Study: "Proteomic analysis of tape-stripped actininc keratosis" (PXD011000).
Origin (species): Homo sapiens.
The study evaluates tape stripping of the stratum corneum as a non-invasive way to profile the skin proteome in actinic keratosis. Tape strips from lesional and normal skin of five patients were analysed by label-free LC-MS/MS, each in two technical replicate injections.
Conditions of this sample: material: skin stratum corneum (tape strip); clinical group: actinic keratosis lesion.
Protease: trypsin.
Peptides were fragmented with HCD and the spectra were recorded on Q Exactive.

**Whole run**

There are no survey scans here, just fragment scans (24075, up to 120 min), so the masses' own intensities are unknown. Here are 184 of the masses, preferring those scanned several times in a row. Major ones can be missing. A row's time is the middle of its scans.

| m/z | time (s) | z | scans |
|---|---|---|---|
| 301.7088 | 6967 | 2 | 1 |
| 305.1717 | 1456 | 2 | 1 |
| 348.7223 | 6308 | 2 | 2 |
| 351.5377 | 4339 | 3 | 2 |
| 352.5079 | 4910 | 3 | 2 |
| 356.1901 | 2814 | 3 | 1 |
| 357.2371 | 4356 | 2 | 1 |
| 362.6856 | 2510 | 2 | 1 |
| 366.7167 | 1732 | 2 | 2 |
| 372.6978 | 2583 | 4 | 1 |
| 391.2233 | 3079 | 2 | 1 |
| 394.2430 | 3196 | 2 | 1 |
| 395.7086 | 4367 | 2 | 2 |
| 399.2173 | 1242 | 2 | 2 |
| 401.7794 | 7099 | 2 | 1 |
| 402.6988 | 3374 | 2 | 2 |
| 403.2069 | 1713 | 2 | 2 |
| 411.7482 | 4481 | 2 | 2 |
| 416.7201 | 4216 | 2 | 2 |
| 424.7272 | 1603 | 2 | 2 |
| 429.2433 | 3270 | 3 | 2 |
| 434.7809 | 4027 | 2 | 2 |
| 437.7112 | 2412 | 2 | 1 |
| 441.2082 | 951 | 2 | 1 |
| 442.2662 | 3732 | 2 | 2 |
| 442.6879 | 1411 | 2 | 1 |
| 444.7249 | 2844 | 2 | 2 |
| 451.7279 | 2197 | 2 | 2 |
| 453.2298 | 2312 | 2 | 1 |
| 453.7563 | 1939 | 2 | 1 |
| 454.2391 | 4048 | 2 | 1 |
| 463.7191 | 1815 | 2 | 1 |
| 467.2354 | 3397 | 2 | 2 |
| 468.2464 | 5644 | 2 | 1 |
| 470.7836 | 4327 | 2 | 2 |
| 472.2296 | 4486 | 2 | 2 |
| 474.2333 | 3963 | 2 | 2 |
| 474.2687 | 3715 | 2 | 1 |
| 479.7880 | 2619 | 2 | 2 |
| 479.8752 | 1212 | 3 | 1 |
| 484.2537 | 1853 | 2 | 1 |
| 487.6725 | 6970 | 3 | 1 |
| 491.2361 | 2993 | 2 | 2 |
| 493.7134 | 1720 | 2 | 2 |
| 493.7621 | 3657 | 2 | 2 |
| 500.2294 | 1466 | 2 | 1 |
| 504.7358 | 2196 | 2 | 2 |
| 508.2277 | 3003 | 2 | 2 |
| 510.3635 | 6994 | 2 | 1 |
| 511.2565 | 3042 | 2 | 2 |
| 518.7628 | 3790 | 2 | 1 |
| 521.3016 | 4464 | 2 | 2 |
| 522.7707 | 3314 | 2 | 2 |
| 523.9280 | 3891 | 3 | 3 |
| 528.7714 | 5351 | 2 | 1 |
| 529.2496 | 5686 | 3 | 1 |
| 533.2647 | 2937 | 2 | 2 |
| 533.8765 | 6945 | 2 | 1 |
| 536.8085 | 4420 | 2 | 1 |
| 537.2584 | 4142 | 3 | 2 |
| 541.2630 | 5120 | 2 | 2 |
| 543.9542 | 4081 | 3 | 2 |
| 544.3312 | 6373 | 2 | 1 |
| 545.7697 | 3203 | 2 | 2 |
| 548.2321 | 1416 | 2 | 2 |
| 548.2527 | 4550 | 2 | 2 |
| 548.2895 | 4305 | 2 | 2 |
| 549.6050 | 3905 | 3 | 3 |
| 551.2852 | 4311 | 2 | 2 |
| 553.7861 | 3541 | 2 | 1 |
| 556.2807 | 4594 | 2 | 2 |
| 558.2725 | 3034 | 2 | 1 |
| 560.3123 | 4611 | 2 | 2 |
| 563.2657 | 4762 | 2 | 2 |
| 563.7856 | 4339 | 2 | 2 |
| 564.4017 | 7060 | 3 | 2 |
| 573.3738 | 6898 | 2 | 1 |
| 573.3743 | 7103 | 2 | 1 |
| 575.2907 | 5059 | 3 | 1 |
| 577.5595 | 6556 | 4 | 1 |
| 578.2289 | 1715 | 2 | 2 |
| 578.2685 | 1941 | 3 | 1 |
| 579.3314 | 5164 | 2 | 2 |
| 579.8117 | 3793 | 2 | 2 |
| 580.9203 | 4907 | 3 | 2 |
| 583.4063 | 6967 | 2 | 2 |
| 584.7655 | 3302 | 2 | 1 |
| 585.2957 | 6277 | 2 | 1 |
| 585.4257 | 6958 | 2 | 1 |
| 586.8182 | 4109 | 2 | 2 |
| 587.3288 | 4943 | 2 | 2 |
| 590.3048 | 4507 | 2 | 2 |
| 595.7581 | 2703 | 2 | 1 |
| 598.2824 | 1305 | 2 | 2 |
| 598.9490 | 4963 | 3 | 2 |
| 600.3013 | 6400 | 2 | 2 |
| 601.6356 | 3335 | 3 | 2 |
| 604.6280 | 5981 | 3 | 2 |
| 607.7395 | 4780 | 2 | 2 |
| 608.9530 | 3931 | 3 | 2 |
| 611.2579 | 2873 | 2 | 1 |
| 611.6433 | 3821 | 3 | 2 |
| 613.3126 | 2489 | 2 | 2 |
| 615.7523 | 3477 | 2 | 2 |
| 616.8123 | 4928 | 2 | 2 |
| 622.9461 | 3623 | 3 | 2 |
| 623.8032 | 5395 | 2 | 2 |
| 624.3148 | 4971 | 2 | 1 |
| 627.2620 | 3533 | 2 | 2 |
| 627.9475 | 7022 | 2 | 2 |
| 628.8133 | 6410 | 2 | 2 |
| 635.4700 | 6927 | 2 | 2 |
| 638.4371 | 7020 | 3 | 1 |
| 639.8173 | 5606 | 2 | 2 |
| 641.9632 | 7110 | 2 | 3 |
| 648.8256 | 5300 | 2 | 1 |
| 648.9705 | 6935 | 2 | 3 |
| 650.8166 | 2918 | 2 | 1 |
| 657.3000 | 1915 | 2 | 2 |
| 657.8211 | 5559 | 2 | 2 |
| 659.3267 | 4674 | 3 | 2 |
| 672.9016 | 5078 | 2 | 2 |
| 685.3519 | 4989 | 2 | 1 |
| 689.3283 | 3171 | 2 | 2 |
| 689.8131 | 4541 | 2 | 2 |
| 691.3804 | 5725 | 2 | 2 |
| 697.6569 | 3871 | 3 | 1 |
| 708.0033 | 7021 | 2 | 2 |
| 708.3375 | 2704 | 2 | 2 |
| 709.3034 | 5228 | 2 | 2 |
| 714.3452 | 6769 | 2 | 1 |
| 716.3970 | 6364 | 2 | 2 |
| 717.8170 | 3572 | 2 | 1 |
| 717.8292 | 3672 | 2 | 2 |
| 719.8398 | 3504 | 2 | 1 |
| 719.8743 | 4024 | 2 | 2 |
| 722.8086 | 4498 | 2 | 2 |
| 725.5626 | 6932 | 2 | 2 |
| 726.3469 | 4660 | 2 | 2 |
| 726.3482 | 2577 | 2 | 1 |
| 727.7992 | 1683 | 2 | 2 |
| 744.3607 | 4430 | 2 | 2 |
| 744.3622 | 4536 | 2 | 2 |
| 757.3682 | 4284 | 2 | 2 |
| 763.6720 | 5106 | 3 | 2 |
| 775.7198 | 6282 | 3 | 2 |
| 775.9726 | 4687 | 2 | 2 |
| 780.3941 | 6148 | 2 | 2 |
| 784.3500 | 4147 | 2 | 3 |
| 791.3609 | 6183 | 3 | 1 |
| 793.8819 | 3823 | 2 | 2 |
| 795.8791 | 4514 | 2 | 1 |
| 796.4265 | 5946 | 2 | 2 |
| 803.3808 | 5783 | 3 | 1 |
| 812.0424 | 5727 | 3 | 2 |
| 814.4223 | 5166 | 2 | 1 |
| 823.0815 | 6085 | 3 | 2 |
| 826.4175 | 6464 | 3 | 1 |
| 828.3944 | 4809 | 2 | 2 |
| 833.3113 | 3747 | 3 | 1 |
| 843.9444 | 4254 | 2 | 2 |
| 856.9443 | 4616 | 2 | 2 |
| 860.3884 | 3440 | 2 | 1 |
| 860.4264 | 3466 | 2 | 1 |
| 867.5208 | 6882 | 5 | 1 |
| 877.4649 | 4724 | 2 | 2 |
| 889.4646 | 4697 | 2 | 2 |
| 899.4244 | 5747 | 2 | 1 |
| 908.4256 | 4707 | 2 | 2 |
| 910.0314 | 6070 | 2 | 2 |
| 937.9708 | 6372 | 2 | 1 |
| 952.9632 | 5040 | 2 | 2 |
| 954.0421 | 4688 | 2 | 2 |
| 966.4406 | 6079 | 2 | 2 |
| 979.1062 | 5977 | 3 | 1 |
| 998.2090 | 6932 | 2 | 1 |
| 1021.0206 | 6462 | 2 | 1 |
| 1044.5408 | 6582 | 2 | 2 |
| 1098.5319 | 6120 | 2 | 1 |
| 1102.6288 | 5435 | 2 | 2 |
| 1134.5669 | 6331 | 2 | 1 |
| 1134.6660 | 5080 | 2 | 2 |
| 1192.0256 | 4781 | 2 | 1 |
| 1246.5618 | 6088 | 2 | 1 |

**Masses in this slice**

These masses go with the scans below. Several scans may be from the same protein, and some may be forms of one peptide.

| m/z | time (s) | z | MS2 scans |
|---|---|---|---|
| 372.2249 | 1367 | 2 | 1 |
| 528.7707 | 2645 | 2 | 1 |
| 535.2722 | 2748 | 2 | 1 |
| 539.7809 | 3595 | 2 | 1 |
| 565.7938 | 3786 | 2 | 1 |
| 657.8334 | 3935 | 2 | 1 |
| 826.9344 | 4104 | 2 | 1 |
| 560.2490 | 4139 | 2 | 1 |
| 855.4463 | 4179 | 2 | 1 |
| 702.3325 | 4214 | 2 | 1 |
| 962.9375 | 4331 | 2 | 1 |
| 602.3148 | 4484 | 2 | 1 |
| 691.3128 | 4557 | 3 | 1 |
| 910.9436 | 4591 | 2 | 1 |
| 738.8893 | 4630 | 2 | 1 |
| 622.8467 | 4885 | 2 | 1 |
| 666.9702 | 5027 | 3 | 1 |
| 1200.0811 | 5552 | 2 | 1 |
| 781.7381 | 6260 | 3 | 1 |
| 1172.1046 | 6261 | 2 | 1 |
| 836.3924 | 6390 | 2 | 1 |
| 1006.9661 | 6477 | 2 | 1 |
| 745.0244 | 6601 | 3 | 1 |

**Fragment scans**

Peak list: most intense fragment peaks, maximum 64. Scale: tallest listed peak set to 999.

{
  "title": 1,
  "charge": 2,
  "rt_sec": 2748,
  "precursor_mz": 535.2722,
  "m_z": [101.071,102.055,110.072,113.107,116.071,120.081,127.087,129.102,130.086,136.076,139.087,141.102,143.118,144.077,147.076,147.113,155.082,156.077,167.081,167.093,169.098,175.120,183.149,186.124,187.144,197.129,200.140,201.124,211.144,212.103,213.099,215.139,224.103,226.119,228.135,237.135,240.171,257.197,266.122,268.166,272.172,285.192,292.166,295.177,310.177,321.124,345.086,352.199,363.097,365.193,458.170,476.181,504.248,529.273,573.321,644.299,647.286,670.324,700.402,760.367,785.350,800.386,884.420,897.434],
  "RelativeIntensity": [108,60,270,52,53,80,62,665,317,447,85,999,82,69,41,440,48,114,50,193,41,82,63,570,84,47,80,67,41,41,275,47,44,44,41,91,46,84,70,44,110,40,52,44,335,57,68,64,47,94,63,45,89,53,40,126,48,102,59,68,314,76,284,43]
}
Best match: [+57.0215]-KVDC[+57.0215]SIYK
How sure: moderate
Also possible: K[+57.0215]VDC[+57.0215]SIYK [very low]
Source protein: Serine protease inhibitor Kazal-type 7 (SPINK7, P58062)
Fragments explained for the first candidate:
m/z 129.102: y1-H2O
m/z 186.124: b1
m/z 136.076: imm(Y)
m/z 147.113: y1
m/z 310.177: y2
m/z 130.086: y1-NH3
m/z 785.350: y6
m/z 884.420: y7
m/z 670.324: y5
m/z 257.197: a2
m/z 760.367: b6
m/z 345.086: int. DC[+57.0215]S-H2O
m/z 292.166: y2-H2O
m/z 647.286: b5
m/z 363.097: int. DC[+57.0215]S
m/z 476.181: int. DC[+57.0215]SI
m/z 268.166: b2-NH3
m/z 285.192: b2

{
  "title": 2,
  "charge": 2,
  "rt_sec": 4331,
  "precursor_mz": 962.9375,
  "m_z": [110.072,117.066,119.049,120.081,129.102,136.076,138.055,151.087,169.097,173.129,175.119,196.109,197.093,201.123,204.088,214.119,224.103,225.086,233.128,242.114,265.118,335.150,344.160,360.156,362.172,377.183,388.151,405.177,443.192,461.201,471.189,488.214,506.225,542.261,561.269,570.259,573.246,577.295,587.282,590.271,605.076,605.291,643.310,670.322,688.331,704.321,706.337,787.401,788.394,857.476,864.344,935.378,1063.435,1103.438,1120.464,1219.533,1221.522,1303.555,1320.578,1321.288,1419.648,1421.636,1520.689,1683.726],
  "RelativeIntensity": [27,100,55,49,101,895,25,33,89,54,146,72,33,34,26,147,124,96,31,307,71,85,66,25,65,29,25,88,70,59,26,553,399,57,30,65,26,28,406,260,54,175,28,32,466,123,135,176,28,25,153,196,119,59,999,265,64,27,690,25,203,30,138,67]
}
Best match: [+57.0215]-SPYTVTVGQAC[+57.0215]NPSAC[+57.0215]R
How sure: moderate
Source protein: Filamin-A (FLNA, P21333), if the peptide is right
Peaks accounted for:
m/z 1120.464: y10
m/z 136.076: imm(Y)
m/z 1320.578: y12
m/z 488.214: b4-H2O
m/z 688.331: b6-H2O
m/z 587.282: b5-H2O
m/z 506.225: b4
m/z 242.114: b2
m/z 1219.533: y11
m/z 590.271: y5
m/z 1419.648: y13
m/z 935.378: y8
m/z 787.401: b7-H2O
m/z 605.291: b5
m/z 864.344: y7
m/z 214.119: a2
m/z 175.119: y1
m/z 1520.689: y14
m/z 706.337: b6
m/z 224.103: b2-H2O
m/z 704.321: y6
m/z 1063.435: y9
m/z 117.066: a1
m/z 405.177: b3
m/z 335.150: y2
m/z 265.118: int. YT
m/z 344.160: int. PYT-H2O
m/z 362.172: int. PYT
m/z 1103.438: y10-NH3
m/z 173.129: int. TV-CO
m/z 201.123: int. TV
m/z 377.183: a3
m/z 577.295: a5
m/z 1303.555: y12-NH3
m/z 573.246: y5-NH3

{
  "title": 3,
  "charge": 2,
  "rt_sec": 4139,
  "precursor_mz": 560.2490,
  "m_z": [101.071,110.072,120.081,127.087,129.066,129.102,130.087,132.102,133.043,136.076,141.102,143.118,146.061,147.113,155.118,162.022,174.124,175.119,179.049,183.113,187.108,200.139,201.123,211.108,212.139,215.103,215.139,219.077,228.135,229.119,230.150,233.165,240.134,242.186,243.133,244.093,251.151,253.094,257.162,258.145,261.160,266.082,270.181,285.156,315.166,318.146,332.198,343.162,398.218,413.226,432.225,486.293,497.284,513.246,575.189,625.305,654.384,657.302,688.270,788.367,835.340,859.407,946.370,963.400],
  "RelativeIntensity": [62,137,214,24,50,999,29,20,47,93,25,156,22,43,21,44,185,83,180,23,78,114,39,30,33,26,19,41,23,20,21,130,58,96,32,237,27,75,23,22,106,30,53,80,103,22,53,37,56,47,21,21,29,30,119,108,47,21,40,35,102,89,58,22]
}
Best match: [+57.0215]-VQFLHDGSC[+57.0215]
How sure: high
Source protein: Serine protease inhibitor Kazal-type 7 (SPINK7, P58062)
Peaks accounted for:
m/z 129.102: a1
m/z 120.081: imm(F)
m/z 179.049: y1
m/z 110.072: imm(H)
m/z 233.165: int. FL-CO
m/z 575.189: y5
m/z 261.160: int. FL
m/z 835.340: y7
m/z 285.156: b2
m/z 253.094: int. HD
m/z 101.071: imm(Q)
m/z 946.370: y8-NH3
m/z 398.218: int. FLH
m/z 133.043: imm(C(cam))
m/z 688.270: y6
m/z 266.082: y2
m/z 513.246: int. FLHD
m/z 251.151: int. LH
m/z 257.162: a2
m/z 963.400: y8
m/z 432.225: b3

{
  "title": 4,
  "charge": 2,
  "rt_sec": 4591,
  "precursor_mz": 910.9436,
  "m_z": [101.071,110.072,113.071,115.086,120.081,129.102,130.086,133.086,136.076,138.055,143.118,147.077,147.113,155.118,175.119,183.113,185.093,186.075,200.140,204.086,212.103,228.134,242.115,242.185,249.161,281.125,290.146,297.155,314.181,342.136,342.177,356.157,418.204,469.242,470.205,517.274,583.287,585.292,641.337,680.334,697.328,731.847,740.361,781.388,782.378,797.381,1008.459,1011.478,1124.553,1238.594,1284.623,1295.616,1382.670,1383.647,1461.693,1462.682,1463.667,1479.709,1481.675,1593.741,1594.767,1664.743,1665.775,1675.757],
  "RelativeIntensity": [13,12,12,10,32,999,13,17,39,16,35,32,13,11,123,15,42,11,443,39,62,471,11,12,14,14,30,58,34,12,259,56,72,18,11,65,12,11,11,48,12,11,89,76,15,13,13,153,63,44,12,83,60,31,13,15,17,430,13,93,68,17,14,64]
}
Best match: [+57.0215]-VANPSGNLTETYVQDR
How sure: moderate
Source protein: Filamin-A (FLNA, P21333), if the peptide is right
Peaks accounted for:
m/z 129.102: a1
m/z 228.134: b2
m/z 200.140: a2
m/z 1479.709: y13
m/z 342.177: b3
m/z 1011.478: y8
m/z 175.119: y1
m/z 1593.741: y14
m/z 740.361: y13^2
m/z 1295.616: y11
m/z 781.388: y6
m/z 418.204: y3
m/z 517.274: y4
m/z 1124.553: y9
m/z 212.103: int. NP
m/z 1382.670: y12
m/z 356.157: int. NPSG
m/z 680.334: y5
m/z 1238.594: y10
m/z 185.093: int. PS
m/z 136.076: imm(Y)
m/z 314.181: a3
m/z 290.146: y2
m/z 469.242: int. PSGNL
m/z 1462.682: y13-NH3
m/z 1461.693: y13-H2O
m/z 797.381: y14^2
m/z 101.071: imm(Q)
m/z 583.287: b6
m/z 697.328: b7
m/z 242.115: int. PSG
m/z 731.847: y13-NH3^2

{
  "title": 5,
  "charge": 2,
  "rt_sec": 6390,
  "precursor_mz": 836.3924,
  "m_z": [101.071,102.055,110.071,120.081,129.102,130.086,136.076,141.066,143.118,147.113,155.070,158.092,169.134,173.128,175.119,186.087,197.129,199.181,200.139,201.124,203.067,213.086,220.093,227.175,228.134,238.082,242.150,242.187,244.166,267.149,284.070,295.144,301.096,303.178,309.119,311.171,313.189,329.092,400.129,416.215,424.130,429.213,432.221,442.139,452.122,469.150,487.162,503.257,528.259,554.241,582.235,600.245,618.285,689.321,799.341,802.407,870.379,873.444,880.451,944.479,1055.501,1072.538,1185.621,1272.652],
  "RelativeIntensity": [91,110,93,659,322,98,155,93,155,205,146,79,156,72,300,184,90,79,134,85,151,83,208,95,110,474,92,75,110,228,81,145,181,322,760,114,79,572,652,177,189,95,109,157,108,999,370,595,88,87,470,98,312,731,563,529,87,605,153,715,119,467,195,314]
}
Best match: QC[+57.0215]ANLE[-18.0106]TAIADAEQR
How sure: low
Also possible: QC[+57.0215]ANLET[-18.0106]AIADAEQR [very low]
Source protein: Keratin, type II cytoskeletal 73 (KRT73, Q86Y46) (or a close relative)
Fragments explained for the first candidate:
m/z 689.321: y6
m/z 873.444: y8
m/z 503.257: y4
m/z 799.341: b7
m/z 802.407: y7
m/z 303.178: y2
m/z 618.285: y5
m/z 175.119: y1
m/z 102.055: imm(E)
m/z 432.221: y3
m/z 101.071: a1
m/z 870.379: b8
m/z 158.092: y1-NH3

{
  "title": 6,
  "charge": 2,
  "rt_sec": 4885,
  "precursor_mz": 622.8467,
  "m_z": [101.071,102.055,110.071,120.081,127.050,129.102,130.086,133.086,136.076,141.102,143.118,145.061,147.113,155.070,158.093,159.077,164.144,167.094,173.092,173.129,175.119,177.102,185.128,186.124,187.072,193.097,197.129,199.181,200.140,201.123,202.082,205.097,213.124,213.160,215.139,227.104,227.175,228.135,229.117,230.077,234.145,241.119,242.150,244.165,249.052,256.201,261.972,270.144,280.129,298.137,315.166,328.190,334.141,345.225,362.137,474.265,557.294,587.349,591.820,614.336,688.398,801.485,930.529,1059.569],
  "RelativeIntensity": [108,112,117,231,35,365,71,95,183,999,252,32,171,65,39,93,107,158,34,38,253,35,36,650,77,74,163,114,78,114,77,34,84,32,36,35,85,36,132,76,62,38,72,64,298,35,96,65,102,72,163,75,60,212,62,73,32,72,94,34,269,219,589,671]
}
Best match: [+57.0215]-KEELTLEGIR
How sure: moderate
Also possible: K[+57.0215]EELTLEGIR [very low]
Source protein: Eukaryotic initiation factor 4A-I (EIF4A1, P60842)
Fragments explained for the first candidate:
m/z 1059.569: y9
m/z 186.124: b1
m/z 930.529: y8
m/z 688.398: y6
m/z 175.119: y1
m/z 801.485: y7
m/z 345.225: y3
m/z 315.166: b2
m/z 102.055: imm(E)
m/z 474.265: y4
m/z 587.349: y5
m/z 298.137: b2-NH3
m/z 158.093: y1-NH3
m/z 614.336: prec-NH3^2
m/z 557.294: b4

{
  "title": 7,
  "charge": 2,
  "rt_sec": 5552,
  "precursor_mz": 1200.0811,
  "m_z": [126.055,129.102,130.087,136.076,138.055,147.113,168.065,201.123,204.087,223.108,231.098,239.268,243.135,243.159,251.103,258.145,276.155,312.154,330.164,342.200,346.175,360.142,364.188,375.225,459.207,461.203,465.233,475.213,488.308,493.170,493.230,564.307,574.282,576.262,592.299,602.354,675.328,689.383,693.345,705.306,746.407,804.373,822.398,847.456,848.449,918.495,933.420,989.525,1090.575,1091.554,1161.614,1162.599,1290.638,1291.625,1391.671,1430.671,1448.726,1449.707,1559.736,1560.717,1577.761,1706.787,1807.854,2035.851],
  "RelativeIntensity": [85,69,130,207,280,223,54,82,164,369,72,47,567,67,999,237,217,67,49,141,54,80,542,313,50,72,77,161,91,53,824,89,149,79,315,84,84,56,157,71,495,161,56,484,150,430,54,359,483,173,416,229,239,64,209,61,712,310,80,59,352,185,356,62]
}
Best match: SYIEVTEEGTEATAATGSNIVEK
How sure: very high
Source protein: Serpin B7 (SERPINB7, O75635)
Peaks accounted for:
m/z 251.103: b2
m/z 493.230: b4
m/z 1448.726: y15
m/z 243.135: int. IE
m/z 364.188: b3
m/z 746.407: y7
m/z 847.456: y8
m/z 1090.575: y11
m/z 918.495: y9
m/z 1161.614: y12
m/z 223.108: a2
m/z 989.525: y10
m/z 1807.854: y18
m/z 1577.761: y16
m/z 592.299: b5
m/z 375.225: y3
m/z 1290.638: y13
m/z 258.145: y2-H2O
m/z 147.113: y1
m/z 276.155: y2
m/z 136.076: imm(Y)
m/z 1706.787: y17
m/z 804.373: b7-H2O
m/z 475.213: b4-H2O
m/z 693.345: b6
m/z 574.282: b5-H2O
m/z 342.200: int. IEV
m/z 130.087: y1-NH3
m/z 488.308: y4
m/z 564.307: a5
m/z 602.354: y5
m/z 675.328: b6-H2O
m/z 201.123: int. VT
m/z 360.142: int. TEE
m/z 1559.736: y16-H2O
m/z 465.233: a4
m/z 231.098: int. TE
m/z 129.102: y1-H2O
m/z 312.154: int. EVT-H2O
m/z 689.383: y6
m/z 822.398: b7
m/z 933.420: b8-H2O
m/z 346.175: b3-H2O
m/z 459.207: int. EVTE
m/z 330.164: int. EVT

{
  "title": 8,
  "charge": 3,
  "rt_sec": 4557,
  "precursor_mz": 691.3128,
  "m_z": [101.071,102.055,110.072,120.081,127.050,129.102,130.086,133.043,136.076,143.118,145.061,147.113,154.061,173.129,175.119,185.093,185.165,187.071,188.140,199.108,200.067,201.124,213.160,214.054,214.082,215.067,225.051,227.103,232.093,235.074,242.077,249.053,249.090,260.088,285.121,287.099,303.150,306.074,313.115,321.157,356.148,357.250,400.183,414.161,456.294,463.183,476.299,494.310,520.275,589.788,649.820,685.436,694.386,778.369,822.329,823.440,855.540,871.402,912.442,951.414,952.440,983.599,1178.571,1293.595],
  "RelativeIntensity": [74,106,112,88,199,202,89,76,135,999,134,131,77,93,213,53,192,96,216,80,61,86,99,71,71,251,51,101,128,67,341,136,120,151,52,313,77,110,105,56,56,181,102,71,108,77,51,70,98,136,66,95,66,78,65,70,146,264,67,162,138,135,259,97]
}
Best match: [+57.0215]-DSATM[+15.9949]SLDPEEEAEHPIK
How sure: moderate
Source protein: Protein-glutamine gamma-glutamyltransferase E (TGM3, Q08188), if the peptide is right
Peaks accounted for:
m/z 242.077: b2-H2O
m/z 871.402: y15^2
m/z 1178.571: y10
m/z 129.102: y1-H2O
m/z 357.250: y3
m/z 260.088: b2
m/z 589.788: y10^2
m/z 145.061: a1
m/z 147.113: y1
m/z 232.093: a2
m/z 110.072: imm(H)
m/z 102.055: imm(E)
m/z 313.115: b3-H2O
m/z 1293.595: y11
m/z 130.086: y1-NH3
m/z 463.183: int. M[+15.9949]SLD
m/z 414.161: b4-H2O
m/z 494.310: y4
m/z 694.386: y6
m/z 356.148: int. PEE
m/z 476.299: y4-H2O

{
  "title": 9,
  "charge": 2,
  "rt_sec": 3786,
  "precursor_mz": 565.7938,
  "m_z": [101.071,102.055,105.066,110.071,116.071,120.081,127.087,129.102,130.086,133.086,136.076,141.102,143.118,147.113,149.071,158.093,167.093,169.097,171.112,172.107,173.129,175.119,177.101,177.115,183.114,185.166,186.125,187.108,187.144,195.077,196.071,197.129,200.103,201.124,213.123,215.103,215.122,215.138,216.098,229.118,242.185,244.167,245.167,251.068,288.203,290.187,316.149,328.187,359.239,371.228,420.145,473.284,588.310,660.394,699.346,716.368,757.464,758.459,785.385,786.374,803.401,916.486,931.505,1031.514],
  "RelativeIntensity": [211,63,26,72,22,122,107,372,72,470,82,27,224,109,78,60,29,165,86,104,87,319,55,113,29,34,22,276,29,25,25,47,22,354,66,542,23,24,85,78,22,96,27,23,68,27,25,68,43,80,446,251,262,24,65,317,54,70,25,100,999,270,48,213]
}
Best match: VDISQDNALR
How sure: very high
Source protein: SH3 domain-binding glutamic acid-rich-like protein 3 (SH3BGRL3, Q9H299)
Peaks accounted for:
m/z 803.401: y7
m/z 215.103: b2
m/z 201.124: int. IS
m/z 175.119: y1
m/z 716.368: y6
m/z 187.108: a2
m/z 916.486: y8
m/z 588.310: y5
m/z 473.284: y4
m/z 1031.514: y9
m/z 101.071: imm(Q)
m/z 786.374: y7-NH3
m/z 173.129: int. IS-CO
m/z 216.098: int. SQ
m/z 229.118: int. DI
m/z 328.187: b3
m/z 288.203: y2
m/z 699.346: y6-NH3
m/z 158.093: y1-NH3
m/z 359.239: y3
m/z 183.114: int. IS-H2O
m/z 316.149: int. DIS
m/z 785.385: y7-H2O

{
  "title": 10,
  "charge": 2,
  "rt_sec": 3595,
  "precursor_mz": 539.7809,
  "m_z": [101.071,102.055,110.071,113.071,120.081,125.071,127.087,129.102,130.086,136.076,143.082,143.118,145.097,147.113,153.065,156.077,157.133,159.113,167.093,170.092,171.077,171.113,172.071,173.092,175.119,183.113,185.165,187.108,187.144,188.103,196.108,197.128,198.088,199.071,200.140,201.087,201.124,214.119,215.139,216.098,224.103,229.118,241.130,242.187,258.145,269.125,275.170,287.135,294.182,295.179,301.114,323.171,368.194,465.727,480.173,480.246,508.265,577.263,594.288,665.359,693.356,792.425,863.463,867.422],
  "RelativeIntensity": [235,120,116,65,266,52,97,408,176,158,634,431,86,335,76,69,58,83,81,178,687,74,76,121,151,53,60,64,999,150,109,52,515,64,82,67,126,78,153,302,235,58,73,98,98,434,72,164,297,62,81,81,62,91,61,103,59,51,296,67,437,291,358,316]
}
Best match: [+57.0215]-GTAVVNGEFK
How sure: moderate
Source protein: Thioredoxin-dependent peroxide reductase, mitochondrial (PRDX3, P30048), if the peptide is right
Peaks accounted for:
m/z 198.088: b2-H2O
m/z 693.356: y6
m/z 269.125: b3-H2O
m/z 129.102: y1-H2O
m/z 863.463: y8
m/z 147.113: y1
m/z 216.098: b2
m/z 294.182: y2
m/z 594.288: y5
m/z 792.425: y7
m/z 120.081: imm(F)
m/z 130.086: y1-NH3
m/z 287.135: b3
m/z 188.103: a2
m/z 102.055: imm(E)
m/z 480.246: y4
m/z 301.114: int. NGE
m/z 368.194: b4-H2O
m/z 577.263: y5-NH3

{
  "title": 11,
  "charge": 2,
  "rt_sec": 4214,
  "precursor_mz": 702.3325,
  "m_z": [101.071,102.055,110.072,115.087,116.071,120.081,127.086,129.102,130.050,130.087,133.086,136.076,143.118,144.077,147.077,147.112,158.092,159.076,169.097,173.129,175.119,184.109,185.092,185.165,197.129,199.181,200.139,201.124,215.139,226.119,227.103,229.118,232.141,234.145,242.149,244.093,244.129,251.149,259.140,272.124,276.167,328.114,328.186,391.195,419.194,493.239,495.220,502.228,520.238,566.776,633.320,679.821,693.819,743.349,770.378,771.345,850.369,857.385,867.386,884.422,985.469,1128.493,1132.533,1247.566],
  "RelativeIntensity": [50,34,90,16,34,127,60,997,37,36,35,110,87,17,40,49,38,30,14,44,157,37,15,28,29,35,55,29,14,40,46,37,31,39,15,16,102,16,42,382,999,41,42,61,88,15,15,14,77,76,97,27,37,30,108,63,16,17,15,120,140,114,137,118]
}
Best match: [+57.0215]-VDFTNHLEDTR
How sure: high
Source protein: Serpin B7 (SERPINB7, O75635)
Peaks accounted for:
m/z 276.167: y2
m/z 129.102: a1
m/z 272.124: b2
m/z 175.119: y1
m/z 985.469: y8
m/z 1132.533: y9
m/z 120.081: imm(F)
m/z 884.422: b7
m/z 1247.566: y10
m/z 1128.493: b9
m/z 770.378: y6
m/z 244.129: a2
m/z 633.320: y5
m/z 110.072: imm(H)
m/z 419.194: b3
m/z 520.238: b4
m/z 566.776: y9^2
m/z 771.345: b6
m/z 391.195: y3
m/z 259.140: y2-NH3
m/z 158.092: y1-NH3
m/z 693.819: prec-NH3^2
m/z 102.055: imm(E)
m/z 743.349: a6
m/z 251.149: int. HL
m/z 495.220: int. HLED
m/z 493.239: y8^2
m/z 502.228: b4-H2O

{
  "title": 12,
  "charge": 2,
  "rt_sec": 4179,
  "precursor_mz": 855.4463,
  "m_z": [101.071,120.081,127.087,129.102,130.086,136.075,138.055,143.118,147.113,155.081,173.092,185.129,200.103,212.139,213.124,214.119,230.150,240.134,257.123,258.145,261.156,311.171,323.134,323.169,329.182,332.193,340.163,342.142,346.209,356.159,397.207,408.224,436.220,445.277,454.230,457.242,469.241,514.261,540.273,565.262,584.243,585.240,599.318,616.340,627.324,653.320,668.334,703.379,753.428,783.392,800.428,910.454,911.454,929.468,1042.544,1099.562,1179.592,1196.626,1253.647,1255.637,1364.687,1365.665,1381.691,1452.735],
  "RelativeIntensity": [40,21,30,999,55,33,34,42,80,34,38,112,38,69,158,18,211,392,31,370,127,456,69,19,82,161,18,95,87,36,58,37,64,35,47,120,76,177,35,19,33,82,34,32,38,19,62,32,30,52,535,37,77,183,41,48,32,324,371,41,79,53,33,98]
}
Best match: [+57.0215]-VTAQGPGLEPSGNIANK
How sure: moderate
Source protein: Filamin-A (FLNA, P21333), if the peptide is right
Peaks accounted for:
m/z 129.102: a1
m/z 800.428: y8
m/z 311.171: b3-H2O
m/z 240.134: b2-H2O
m/z 1253.647: y13
m/z 258.145: b2
m/z 1196.626: y12
m/z 230.150: a2
m/z 929.468: y9
m/z 514.261: b5
m/z 332.193: y3
m/z 261.156: y2
m/z 457.242: b4
m/z 185.129: int. IA
m/z 1452.735: y15
m/z 329.182: b3
m/z 147.113: y1
m/z 1364.687: y14-NH3
m/z 911.454: y9-H2O
m/z 469.241: int. PSGNI
m/z 668.334: b7
m/z 397.207: int. PGLE
m/z 130.086: y1-NH3
m/z 783.392: y8-NH3
m/z 1099.562: y11
m/z 1042.544: y10
m/z 101.071: imm(Q)
m/z 627.324: y13^2
m/z 200.103: int. AQ
m/z 173.092: int. TA
m/z 910.454: b9
m/z 356.159: int. PSGN
m/z 445.277: y4
m/z 540.273: int. PSGNIA
m/z 155.081: int. GP
m/z 599.318: y6-NH3
m/z 1381.691: y14
m/z 703.379: y7
m/z 1179.592: y12-NH3
m/z 616.340: y6
m/z 257.123: int. AQG
m/z 127.087: int. GP-CO
m/z 340.163: int. QGPG

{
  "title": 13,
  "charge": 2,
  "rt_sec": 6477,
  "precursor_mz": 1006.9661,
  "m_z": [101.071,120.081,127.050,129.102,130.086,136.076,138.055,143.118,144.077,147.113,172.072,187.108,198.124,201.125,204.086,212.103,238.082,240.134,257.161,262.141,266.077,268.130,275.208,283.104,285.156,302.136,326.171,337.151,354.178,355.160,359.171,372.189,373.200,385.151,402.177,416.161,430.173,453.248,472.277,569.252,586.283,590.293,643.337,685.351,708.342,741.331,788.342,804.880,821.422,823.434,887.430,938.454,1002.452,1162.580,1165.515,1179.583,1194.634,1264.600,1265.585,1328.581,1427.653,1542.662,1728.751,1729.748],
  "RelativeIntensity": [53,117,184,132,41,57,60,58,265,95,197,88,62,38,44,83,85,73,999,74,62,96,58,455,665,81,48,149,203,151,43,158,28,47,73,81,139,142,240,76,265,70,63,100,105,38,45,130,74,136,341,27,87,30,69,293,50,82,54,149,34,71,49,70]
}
Best match: [+57.0215]-NLSVDVYYDPM[+15.9949]GNPLDK
How sure: moderate
Source protein: Protein-glutamine gamma-glutamyltransferase E (TGM3, Q08188), if the peptide is right
Peaks accounted for:
m/z 257.161: a2
m/z 285.156: b2
m/z 887.430: y8
m/z 144.077: a1
m/z 586.283: b5
m/z 472.277: y4
m/z 354.178: b3-H2O
m/z 172.072: b1
m/z 372.189: b3
m/z 355.160: b3-NH3
m/z 1328.581: y11
m/z 453.248: b4-H2O
m/z 823.434: y8-CH4SO
m/z 129.102: y1-H2O
m/z 685.351: b6
m/z 268.130: b2-NH3
m/z 147.113: y1
m/z 187.108: int. SV
m/z 1002.452: y9
m/z 212.103: int. NP
m/z 416.161: int. PM[+15.9949]GN
m/z 302.136: int. SVD
m/z 569.252: b5-NH3
m/z 262.141: y2
m/z 1542.662: y13
m/z 1165.515: y10
m/z 643.337: y6
m/z 136.076: imm(Y)
m/z 326.171: int. PLD
m/z 130.086: y1-NH3
m/z 201.125: int. LS
m/z 1427.653: y12
m/z 938.454: y9-CH4SO

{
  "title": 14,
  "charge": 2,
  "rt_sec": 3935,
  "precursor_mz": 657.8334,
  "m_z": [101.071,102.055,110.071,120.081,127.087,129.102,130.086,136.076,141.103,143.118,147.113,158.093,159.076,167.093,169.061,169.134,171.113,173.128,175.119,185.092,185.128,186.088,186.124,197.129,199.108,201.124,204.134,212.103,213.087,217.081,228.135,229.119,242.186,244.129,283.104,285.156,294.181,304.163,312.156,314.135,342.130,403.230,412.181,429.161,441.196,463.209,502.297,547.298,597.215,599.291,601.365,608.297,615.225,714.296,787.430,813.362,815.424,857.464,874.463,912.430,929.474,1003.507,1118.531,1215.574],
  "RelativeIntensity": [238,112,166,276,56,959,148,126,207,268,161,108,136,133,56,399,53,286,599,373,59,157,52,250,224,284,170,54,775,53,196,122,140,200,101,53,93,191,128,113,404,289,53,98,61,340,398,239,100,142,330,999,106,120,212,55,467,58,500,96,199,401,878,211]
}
Best match: VPDESE[+57.0215]VVVER
How sure: high
Source protein: Protein-glutamine gamma-glutamyltransferase E (TGM3, Q08188)
Peaks accounted for:
m/z 608.297: y10^2
m/z 1118.531: y9
m/z 213.087: int. PD
m/z 175.119: y1
m/z 874.463: y7
m/z 342.130: int. PDE
m/z 1003.507: y8
m/z 169.134: a2
m/z 502.297: y4
m/z 185.092: int. PD-CO
m/z 601.365: y5
m/z 403.230: y3
m/z 201.124: int. VE-CO
m/z 197.129: b2
m/z 787.430: y6
m/z 1215.574: y10
m/z 304.163: y2
m/z 599.291: y10-H2O^2
m/z 312.156: b3
m/z 229.119: int. VE
m/z 714.296: b6
m/z 102.055: imm(E)
m/z 158.093: y1-NH3
m/z 615.225: int. PDESE[+57.0215]
m/z 429.161: int. PDES
m/z 912.430: b8
m/z 441.196: b4
m/z 813.362: b7
m/z 217.081: int. ES

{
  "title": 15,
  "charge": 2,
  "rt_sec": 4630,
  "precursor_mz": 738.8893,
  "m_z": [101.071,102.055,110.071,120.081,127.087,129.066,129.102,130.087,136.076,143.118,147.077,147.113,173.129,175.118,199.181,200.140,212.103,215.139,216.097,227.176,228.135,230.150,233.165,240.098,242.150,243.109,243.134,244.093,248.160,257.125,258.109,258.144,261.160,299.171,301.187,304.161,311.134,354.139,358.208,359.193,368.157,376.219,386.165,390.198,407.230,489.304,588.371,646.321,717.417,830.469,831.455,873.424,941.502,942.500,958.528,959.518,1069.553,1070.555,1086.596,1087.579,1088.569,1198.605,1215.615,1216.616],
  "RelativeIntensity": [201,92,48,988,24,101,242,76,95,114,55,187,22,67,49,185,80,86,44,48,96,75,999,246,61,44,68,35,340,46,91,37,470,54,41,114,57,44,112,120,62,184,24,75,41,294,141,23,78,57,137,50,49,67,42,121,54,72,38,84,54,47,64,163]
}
Best match: FLEQQNQVLETK
How sure: very high
Source protein: Keratin, type II cytoskeletal 73 (KRT73, Q86Y46) (or a close relative)
Peaks accounted for:
m/z 233.165: a2
m/z 120.081: imm(F)
m/z 261.160: b2
m/z 248.160: y2
m/z 240.098: int. EQ-H2O
m/z 129.102: y1-H2O
m/z 101.071: imm(Q)
m/z 147.113: y1
m/z 200.140: int. QV-CO
m/z 1216.616: y10
m/z 831.455: y7
m/z 959.518: y8
m/z 359.193: y3-H2O
m/z 228.135: int. QV
m/z 102.055: imm(E)
m/z 258.109: int. EQ
m/z 215.139: int. LE-CO
m/z 1087.579: y9
m/z 717.417: y6
m/z 130.087: y1-NH3
m/z 230.150: y2-H2O
m/z 390.198: b3
m/z 1070.555: y9-NH3
m/z 243.134: int. LE
m/z 942.500: y8-NH3
m/z 368.157: int. EQQ-H2O
m/z 1069.553: y9-H2O
m/z 941.502: y8-H2O
m/z 1198.605: y10-H2O
m/z 257.125: int. QQ
m/z 243.109: int. QN
m/z 407.230: y7-H2O^2
m/z 386.165: int. EQQ
m/z 646.321: b5

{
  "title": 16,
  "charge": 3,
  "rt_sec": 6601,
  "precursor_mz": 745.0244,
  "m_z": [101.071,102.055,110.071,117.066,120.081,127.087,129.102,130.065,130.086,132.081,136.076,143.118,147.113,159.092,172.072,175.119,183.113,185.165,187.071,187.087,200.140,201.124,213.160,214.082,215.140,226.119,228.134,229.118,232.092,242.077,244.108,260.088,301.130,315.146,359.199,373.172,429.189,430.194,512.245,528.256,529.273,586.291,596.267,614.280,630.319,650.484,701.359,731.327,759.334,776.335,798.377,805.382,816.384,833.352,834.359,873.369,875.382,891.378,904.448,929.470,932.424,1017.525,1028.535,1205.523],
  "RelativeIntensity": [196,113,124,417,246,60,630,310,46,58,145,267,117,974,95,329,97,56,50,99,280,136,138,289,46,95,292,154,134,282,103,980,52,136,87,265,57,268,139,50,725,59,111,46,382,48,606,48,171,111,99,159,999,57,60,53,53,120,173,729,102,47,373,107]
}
Best match: [+57.0215]-SDLGPSYGGWQVLDATPQER
How sure: moderate
Source protein: Protein-glutamine gamma-glutamyltransferase E (TGM3, Q08188), if the peptide is right
Peaks accounted for:
m/z 816.384: y7
m/z 260.088: b2
m/z 159.092: imm(W)
m/z 929.470: y8
m/z 529.273: y4
m/z 701.359: y6
m/z 117.066: a1
m/z 630.319: y5
m/z 1028.535: y9
m/z 175.119: y1
m/z 228.134: int. QV
m/z 242.077: b2-H2O
m/z 200.140: int. QV-CO
m/z 430.194: b4
m/z 373.172: b3
m/z 101.071: imm(Q)
m/z 759.334: b7-H2O
m/z 229.118: int. DL
m/z 136.076: imm(Y)
m/z 512.245: y4-NH3
m/z 213.160: int. VL
m/z 315.146: int. WQ
m/z 201.124: int. DL-CO
m/z 232.092: a2
m/z 891.378: b9
m/z 102.055: imm(E)
m/z 596.267: b6-H2O
m/z 1205.523: b11
m/z 244.108: int. GW
m/z 798.377: y7-H2O
m/z 226.119: int. PQ
m/z 834.359: b8
m/z 429.189: int. GGWQ
m/z 185.165: int. VL-CO
m/z 873.369: b9-H2O
m/z 301.130: int. GGW
m/z 187.071: int. DA
m/z 614.280: b6

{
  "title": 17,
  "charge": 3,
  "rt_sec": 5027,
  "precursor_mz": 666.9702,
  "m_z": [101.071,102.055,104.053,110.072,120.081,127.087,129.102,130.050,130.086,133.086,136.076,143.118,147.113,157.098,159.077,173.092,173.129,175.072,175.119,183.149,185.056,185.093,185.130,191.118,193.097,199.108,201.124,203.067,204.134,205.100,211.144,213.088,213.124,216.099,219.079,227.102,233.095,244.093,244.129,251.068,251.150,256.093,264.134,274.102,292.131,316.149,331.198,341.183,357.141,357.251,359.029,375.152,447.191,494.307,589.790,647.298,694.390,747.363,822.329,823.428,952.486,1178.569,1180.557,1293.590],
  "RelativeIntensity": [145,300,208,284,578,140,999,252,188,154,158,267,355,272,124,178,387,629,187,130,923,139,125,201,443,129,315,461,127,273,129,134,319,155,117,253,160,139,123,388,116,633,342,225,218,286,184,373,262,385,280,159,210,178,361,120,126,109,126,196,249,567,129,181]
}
Best match: DSATMSLDPEEEAEHPIK
How sure: very high
Source protein: Protein-glutamine gamma-glutamyltransferase E (TGM3, Q08188)
Peaks accounted for:
m/z 129.102: y1-H2O
m/z 185.056: b2-H2O
m/z 256.093: b3-H2O
m/z 175.072: a2
m/z 1178.569: y10
m/z 203.067: b2
m/z 357.251: y3
m/z 589.790: y10^2
m/z 147.113: y1
m/z 102.055: imm(E)
m/z 316.149: int. SLD
m/z 110.072: imm(H)
m/z 357.141: b4-H2O
m/z 952.486: y8
m/z 274.102: b3
m/z 447.191: int. MSLD
m/z 104.053: imm(M)
m/z 823.428: y7
m/z 130.086: y1-NH3
m/z 1293.590: y11
m/z 494.307: y4
m/z 375.152: b4
m/z 694.390: y6
m/z 647.298: y11^2
m/z 747.363: y13^2

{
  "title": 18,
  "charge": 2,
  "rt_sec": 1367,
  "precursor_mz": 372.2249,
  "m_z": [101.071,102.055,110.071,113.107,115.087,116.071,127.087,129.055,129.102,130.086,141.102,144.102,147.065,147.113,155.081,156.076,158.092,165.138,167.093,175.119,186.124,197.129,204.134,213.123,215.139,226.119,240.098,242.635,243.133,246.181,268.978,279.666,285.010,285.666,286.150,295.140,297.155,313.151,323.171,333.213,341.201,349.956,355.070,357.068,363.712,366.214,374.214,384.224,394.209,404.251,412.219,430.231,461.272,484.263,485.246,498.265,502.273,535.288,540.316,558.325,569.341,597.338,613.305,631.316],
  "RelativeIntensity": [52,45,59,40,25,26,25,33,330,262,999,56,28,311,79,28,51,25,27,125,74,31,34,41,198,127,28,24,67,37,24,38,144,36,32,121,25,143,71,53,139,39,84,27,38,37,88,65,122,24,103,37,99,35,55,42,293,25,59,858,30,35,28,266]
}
Best match: [+57.0215]-KPGASVK
How sure: high
Source protein: Immunoglobulin heavy variable 7-4-1 (IGHV7-4-1, A0A0J9YVY3) (or a close relative)
Peaks accounted for:
m/z 558.325: y6
m/z 129.102: y1-H2O
m/z 147.113: y1
m/z 130.086: y1-NH3
m/z 313.151: int. PGAS
m/z 226.119: int. PGA
m/z 394.209: b4-NH3
m/z 412.219: int. PGASV
m/z 461.272: y5
m/z 186.124: b1
m/z 323.171: b3-NH3
m/z 540.316: y6-H2O
m/z 333.213: y3
m/z 498.265: b5
m/z 363.712: prec-NH3^2
m/z 279.666: y6^2
m/z 246.181: y2
m/z 597.338: b6
m/z 569.341: a6
m/z 404.251: y4

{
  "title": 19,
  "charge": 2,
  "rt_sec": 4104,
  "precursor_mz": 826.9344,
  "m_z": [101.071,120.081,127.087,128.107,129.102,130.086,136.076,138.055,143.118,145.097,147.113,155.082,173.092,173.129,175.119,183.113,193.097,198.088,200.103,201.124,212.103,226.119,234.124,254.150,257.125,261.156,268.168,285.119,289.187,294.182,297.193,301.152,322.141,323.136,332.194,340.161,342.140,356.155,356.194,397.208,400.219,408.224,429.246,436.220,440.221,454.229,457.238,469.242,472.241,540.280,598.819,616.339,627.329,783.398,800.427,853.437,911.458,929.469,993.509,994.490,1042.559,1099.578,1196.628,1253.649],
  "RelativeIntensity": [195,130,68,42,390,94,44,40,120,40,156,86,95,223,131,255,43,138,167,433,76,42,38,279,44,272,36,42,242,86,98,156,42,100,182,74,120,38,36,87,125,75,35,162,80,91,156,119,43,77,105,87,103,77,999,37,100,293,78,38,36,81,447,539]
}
Best match: VTAQGPGLEPSGNIANK
How sure: very high
Source protein: Filamin-A (FLNA, P21333)
Peaks accounted for:
m/z 800.427: y8
m/z 1253.649: y13
m/z 1196.628: y12
m/z 201.124: b2
m/z 129.102: y1-H2O
m/z 929.469: y9
m/z 254.150: b3-H2O
m/z 261.156: y2
m/z 183.113: b2-H2O
m/z 173.129: a2
m/z 101.071: imm(Q)
m/z 332.194: y3
m/z 200.103: int. AQ
m/z 457.238: b5
m/z 147.113: y1
m/z 301.152: int. TAQ
m/z 400.219: b4
m/z 469.242: int. PSGNI
m/z 598.819: y12^2
m/z 627.329: y13^2
m/z 911.458: y9-H2O
m/z 173.092: int. TA
m/z 130.086: y1-NH3
m/z 397.208: int. PGLE
m/z 616.339: y6
m/z 155.082: int. GP
m/z 1099.578: y11
m/z 783.398: y8-NH3
m/z 540.280: int. PSGNIA
m/z 212.103: int. GPG
m/z 340.161: int. QGPG
m/z 127.087: int. GP-CO
m/z 257.125: int. AQG
m/z 145.097: int. TA-CO
m/z 356.155: int. PSGN
m/z 853.437: b9
m/z 268.168: int. PGL
m/z 356.194: int. GNIA
m/z 1042.559: y10
m/z 429.246: a5

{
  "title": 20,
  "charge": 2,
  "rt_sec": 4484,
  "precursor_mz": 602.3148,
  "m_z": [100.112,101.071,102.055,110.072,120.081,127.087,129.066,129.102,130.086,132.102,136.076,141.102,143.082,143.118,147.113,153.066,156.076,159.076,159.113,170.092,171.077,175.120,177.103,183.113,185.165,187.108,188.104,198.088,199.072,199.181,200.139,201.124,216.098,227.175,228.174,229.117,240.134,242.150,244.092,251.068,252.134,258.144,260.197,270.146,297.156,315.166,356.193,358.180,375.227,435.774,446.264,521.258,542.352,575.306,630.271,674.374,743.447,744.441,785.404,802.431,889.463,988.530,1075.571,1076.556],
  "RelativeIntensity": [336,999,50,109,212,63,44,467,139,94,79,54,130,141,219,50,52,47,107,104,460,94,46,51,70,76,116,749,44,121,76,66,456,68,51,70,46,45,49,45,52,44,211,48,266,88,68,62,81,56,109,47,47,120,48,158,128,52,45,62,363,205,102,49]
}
Best match: [+57.0215]-ASVSQVEADLK
How sure: high
Source protein: Cytoskeleton-associated protein 4 (CKAP4, Q07065)
Peaks accounted for:
m/z 101.071: a1
m/z 198.088: b2-H2O
m/z 129.102: y1-H2O
m/z 216.098: b2
m/z 889.463: y8
m/z 297.156: b3-H2O
m/z 147.113: y1
m/z 260.197: y2
m/z 988.530: y9
m/z 674.374: y6
m/z 130.086: y1-NH3
m/z 575.306: y5
m/z 188.104: a2
m/z 446.264: y4
m/z 159.113: int. SV-CO
m/z 1075.571: y10
m/z 315.166: b3
m/z 375.227: y3
m/z 187.108: int. SV
m/z 229.117: int. VE
m/z 201.124: int. VE-CO
m/z 802.431: y7
m/z 102.055: imm(E)
m/z 785.404: y7-NH3
m/z 129.066: b1

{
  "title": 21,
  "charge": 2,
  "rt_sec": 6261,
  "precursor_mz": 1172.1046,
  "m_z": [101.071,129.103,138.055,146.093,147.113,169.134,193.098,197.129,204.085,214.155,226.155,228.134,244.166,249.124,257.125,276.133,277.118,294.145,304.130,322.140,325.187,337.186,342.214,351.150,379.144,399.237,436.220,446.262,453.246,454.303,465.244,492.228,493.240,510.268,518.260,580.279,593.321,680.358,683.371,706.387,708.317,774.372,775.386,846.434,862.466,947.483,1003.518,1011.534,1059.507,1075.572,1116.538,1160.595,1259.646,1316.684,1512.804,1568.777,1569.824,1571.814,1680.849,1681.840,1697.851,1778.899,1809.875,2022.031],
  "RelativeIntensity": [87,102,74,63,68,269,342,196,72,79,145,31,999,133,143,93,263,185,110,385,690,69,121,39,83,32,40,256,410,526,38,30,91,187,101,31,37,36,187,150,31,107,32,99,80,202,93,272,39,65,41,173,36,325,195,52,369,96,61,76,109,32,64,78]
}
Best match: [+57.0215]-YTPVQQGPVGVNVTYGGDPIPK
How sure: moderate
Source protein: Filamin-A (FLNA, P21333), if the peptide is right
Peaks accounted for:
m/z 244.166: y2
m/z 325.187: int. PVQ
m/z 454.303: y4
m/z 453.246: int. PVQQ
m/z 322.140: b2
m/z 1569.824: y16
m/z 193.098: a1
m/z 1316.684: y13
m/z 1011.534: y20^2
m/z 169.134: int. PV-CO
m/z 947.483: y9
m/z 197.129: int. PV
m/z 1512.804: y15
m/z 683.371: y7
m/z 510.268: int. PVQQG
m/z 294.145: a2
m/z 1160.595: y11
m/z 226.155: y2-H2O
m/z 257.125: int. QQ
m/z 304.130: b2-H2O
m/z 774.372: b6
m/z 129.103: y1-H2O
m/z 518.260: b4
m/z 846.434: y8
m/z 101.071: imm(Q)
m/z 1681.840: y17-NH3+i
m/z 147.113: y1
m/z 1680.849: y17-NH3
m/z 228.134: int. VQ

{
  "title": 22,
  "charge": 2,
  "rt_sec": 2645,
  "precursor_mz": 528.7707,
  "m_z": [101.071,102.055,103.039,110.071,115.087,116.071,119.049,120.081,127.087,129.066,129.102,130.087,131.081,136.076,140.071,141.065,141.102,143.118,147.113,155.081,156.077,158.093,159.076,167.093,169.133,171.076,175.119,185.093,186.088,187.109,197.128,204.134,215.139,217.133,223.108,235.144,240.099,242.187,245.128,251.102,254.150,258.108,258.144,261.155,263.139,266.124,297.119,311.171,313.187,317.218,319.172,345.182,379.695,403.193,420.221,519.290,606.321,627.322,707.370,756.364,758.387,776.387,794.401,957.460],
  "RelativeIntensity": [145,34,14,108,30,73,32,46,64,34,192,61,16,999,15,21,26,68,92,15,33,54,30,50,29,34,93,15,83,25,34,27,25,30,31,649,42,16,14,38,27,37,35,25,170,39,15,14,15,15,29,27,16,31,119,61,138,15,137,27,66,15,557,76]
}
Best match: VYSTSVTGSR
How sure: very high
Source protein: SH3 domain-binding glutamic acid-rich-like protein 3 (SH3BGRL3, Q9H299)
Peaks accounted for:
m/z 136.076: imm(Y)
m/z 235.144: a2
m/z 794.401: y8
m/z 263.139: b2
m/z 606.321: y6
m/z 707.370: y7
m/z 420.221: y4
m/z 175.119: y1
m/z 957.460: y9
m/z 519.290: y5
m/z 158.093: y1-NH3
m/z 251.102: int. YS
m/z 258.144: int. VTG
m/z 223.108: int. YS-CO
m/z 403.193: y4-NH3
m/z 159.076: int. TG
m/z 319.172: y3
m/z 345.182: y7-H2O^2
m/z 187.109: int. SV
m/z 141.065: int. TG-H2O
m/z 131.081: int. TG-CO
m/z 776.387: y8-H2O
m/z 245.128: b2-H2O

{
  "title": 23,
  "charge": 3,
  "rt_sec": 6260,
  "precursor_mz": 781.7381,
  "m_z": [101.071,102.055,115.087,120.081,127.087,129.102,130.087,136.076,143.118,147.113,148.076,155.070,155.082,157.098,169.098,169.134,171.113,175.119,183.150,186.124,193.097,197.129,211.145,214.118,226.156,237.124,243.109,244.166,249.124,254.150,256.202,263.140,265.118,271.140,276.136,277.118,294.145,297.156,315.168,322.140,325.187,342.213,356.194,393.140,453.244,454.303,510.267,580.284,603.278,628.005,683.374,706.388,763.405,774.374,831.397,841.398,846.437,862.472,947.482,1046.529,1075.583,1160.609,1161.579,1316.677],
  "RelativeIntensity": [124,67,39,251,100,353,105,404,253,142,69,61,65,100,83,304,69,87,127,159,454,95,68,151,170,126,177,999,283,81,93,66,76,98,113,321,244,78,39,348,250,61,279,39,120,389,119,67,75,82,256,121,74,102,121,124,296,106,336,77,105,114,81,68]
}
Best match: [+57.0215]-YTPVQQGPVGVNVTYGGDPIPK
How sure: moderate
Source protein: Filamin-A (FLNA, P21333), if the peptide is right
Peaks accounted for:
m/z 244.166: y2
m/z 193.097: a1
m/z 136.076: imm(Y)
m/z 454.303: y4
m/z 129.102: y1-H2O
m/z 322.140: b2
m/z 947.482: y9
m/z 169.134: int. PV-CO
m/z 846.437: y8
m/z 356.194: int. VQQ
m/z 683.374: y7
m/z 325.187: int. PVQ
m/z 294.145: a2
m/z 226.156: y2-H2O
m/z 186.124: int. VN-CO
m/z 214.118: int. VN
m/z 147.113: y1
m/z 183.150: int. PI-CO
m/z 237.124: int. TY-CO
m/z 101.071: imm(Q)
m/z 831.397: b7
m/z 453.244: int. PVQQ
m/z 510.267: int. PVQQG
m/z 1160.609: y11
m/z 130.087: y1-NH3
m/z 774.374: b6
m/z 127.087: int. GP-CO
m/z 157.098: int. VG
m/z 271.140: int. GVN
m/z 197.129: int. PV
m/z 254.150: int. GPV
m/z 297.156: int. NVT-H2O
m/z 265.118: int. TY
m/z 211.145: int. PI
m/z 1316.677: y13
m/z 155.082: int. GP
m/z 315.168: int. NVT
m/z 393.140: int. YGGD

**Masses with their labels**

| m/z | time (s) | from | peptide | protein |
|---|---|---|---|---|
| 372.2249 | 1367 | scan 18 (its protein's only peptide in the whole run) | [+57.0215]-KPGASVK | IGHV7-4-1 (or a close relative) (rests on one peptide) |
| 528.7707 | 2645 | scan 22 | VYSTSVTGSR | SH3BGRL3 |
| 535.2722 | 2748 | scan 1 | [+57.0215]-KVDC[+57.0215]SIYK (site uncertain) | SPINK7 |
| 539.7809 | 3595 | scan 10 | [+57.0215]-GTAVVNGEFK (uncertain) | PRDX3, if the peptide is right |
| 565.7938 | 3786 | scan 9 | VDISQDNALR | SH3BGRL3 |
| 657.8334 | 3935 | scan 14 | VPDESE[+57.0215]VVVER | TGM3 |
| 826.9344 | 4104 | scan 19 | VTAQGPGLEPSGNIANK | FLNA |
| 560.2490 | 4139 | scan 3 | [+57.0215]-VQFLHDGSC[+57.0215] | SPINK7 |
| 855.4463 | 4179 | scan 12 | [+57.0215]-VTAQGPGLEPSGNIANK (uncertain) | FLNA, if the peptide is right |
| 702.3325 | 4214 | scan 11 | [+57.0215]-VDFTNHLEDTR | SERPINB7 |
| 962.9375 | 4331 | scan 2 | [+57.0215]-SPYTVTVGQAC[+57.0215]NPSAC[+57.0215]R (uncertain) | FLNA, if the peptide is right |
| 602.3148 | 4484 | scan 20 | [+57.0215]-ASVSQVEADLK | CKAP4 |
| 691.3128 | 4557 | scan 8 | [+57.0215]-DSATM[+15.9949]SLDPEEEAEHPIK (uncertain) | TGM3, if the peptide is right |
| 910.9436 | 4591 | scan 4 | [+57.0215]-VANPSGNLTETYVQDR (uncertain) | FLNA, if the peptide is right |
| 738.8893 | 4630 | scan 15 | FLEQQNQVLETK | KRT73 (or a close relative) |
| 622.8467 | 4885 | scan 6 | [+57.0215]-KEELTLEGIR (site uncertain) | EIF4A1 |
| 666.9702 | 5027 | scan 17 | DSATMSLDPEEEAEHPIK | TGM3 |
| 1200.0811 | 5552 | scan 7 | SYIEVTEEGTEATAATGSNIVEK | SERPINB7 |
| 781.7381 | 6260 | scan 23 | [+57.0215]-YTPVQQGPVGVNVTYGGDPIPK (uncertain) | FLNA, if the peptide is right |
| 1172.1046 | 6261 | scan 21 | [+57.0215]-YTPVQQGPVGVNVTYGGDPIPK (uncertain) | FLNA, if the peptide is right |
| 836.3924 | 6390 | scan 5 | QC[+57.0215]ANLE[-18.0106]TAIADAEQR (site uncertain) | KRT73 (or a close relative) |
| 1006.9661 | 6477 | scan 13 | [+57.0215]-NLSVDVYYDPM[+15.9949]GNPLDK (uncertain) | TGM3, if the peptide is right |
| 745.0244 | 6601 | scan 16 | [+57.0215]-SDLGPSYGGWQVLDATPQER (uncertain) | TGM3, if the peptide is right |

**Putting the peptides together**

- Scans 1 and 3: 2 peptides of Serine protease inhibitor Kazal-type 7 (SPINK7, P58062). These scans cover residues 29-36 and 77-85 of its 85 residues.
- Scans 5 and 15: 2 peptides of Keratin, type II cytoskeletal 73 (KRT73, Q86Y46). These scans cover residues 152-163 and 370-384 of its 540 residues. 1 of the peptides could also come from a close relative.
- Scans 7 and 11: 2 peptides of Serpin B7 (SERPINB7, O75635). These scans cover residues 129-139 and 325-347 of its 380 residues.
- Scans 9 and 22: 2 peptides of SH3 domain-binding glutamic acid-rich-like protein 3 (SH3BGRL3, Q9H299). These scans cover residues 6-15 and 38-47 of its 93 residues.
- Scans 14 and 17: 2 peptides of Protein-glutamine gamma-glutamyltransferase E (TGM3, Q08188). These scans cover residues 537-554 and 578-588 of its 693 residues. Scans 8, 13 and 16 may belong here too.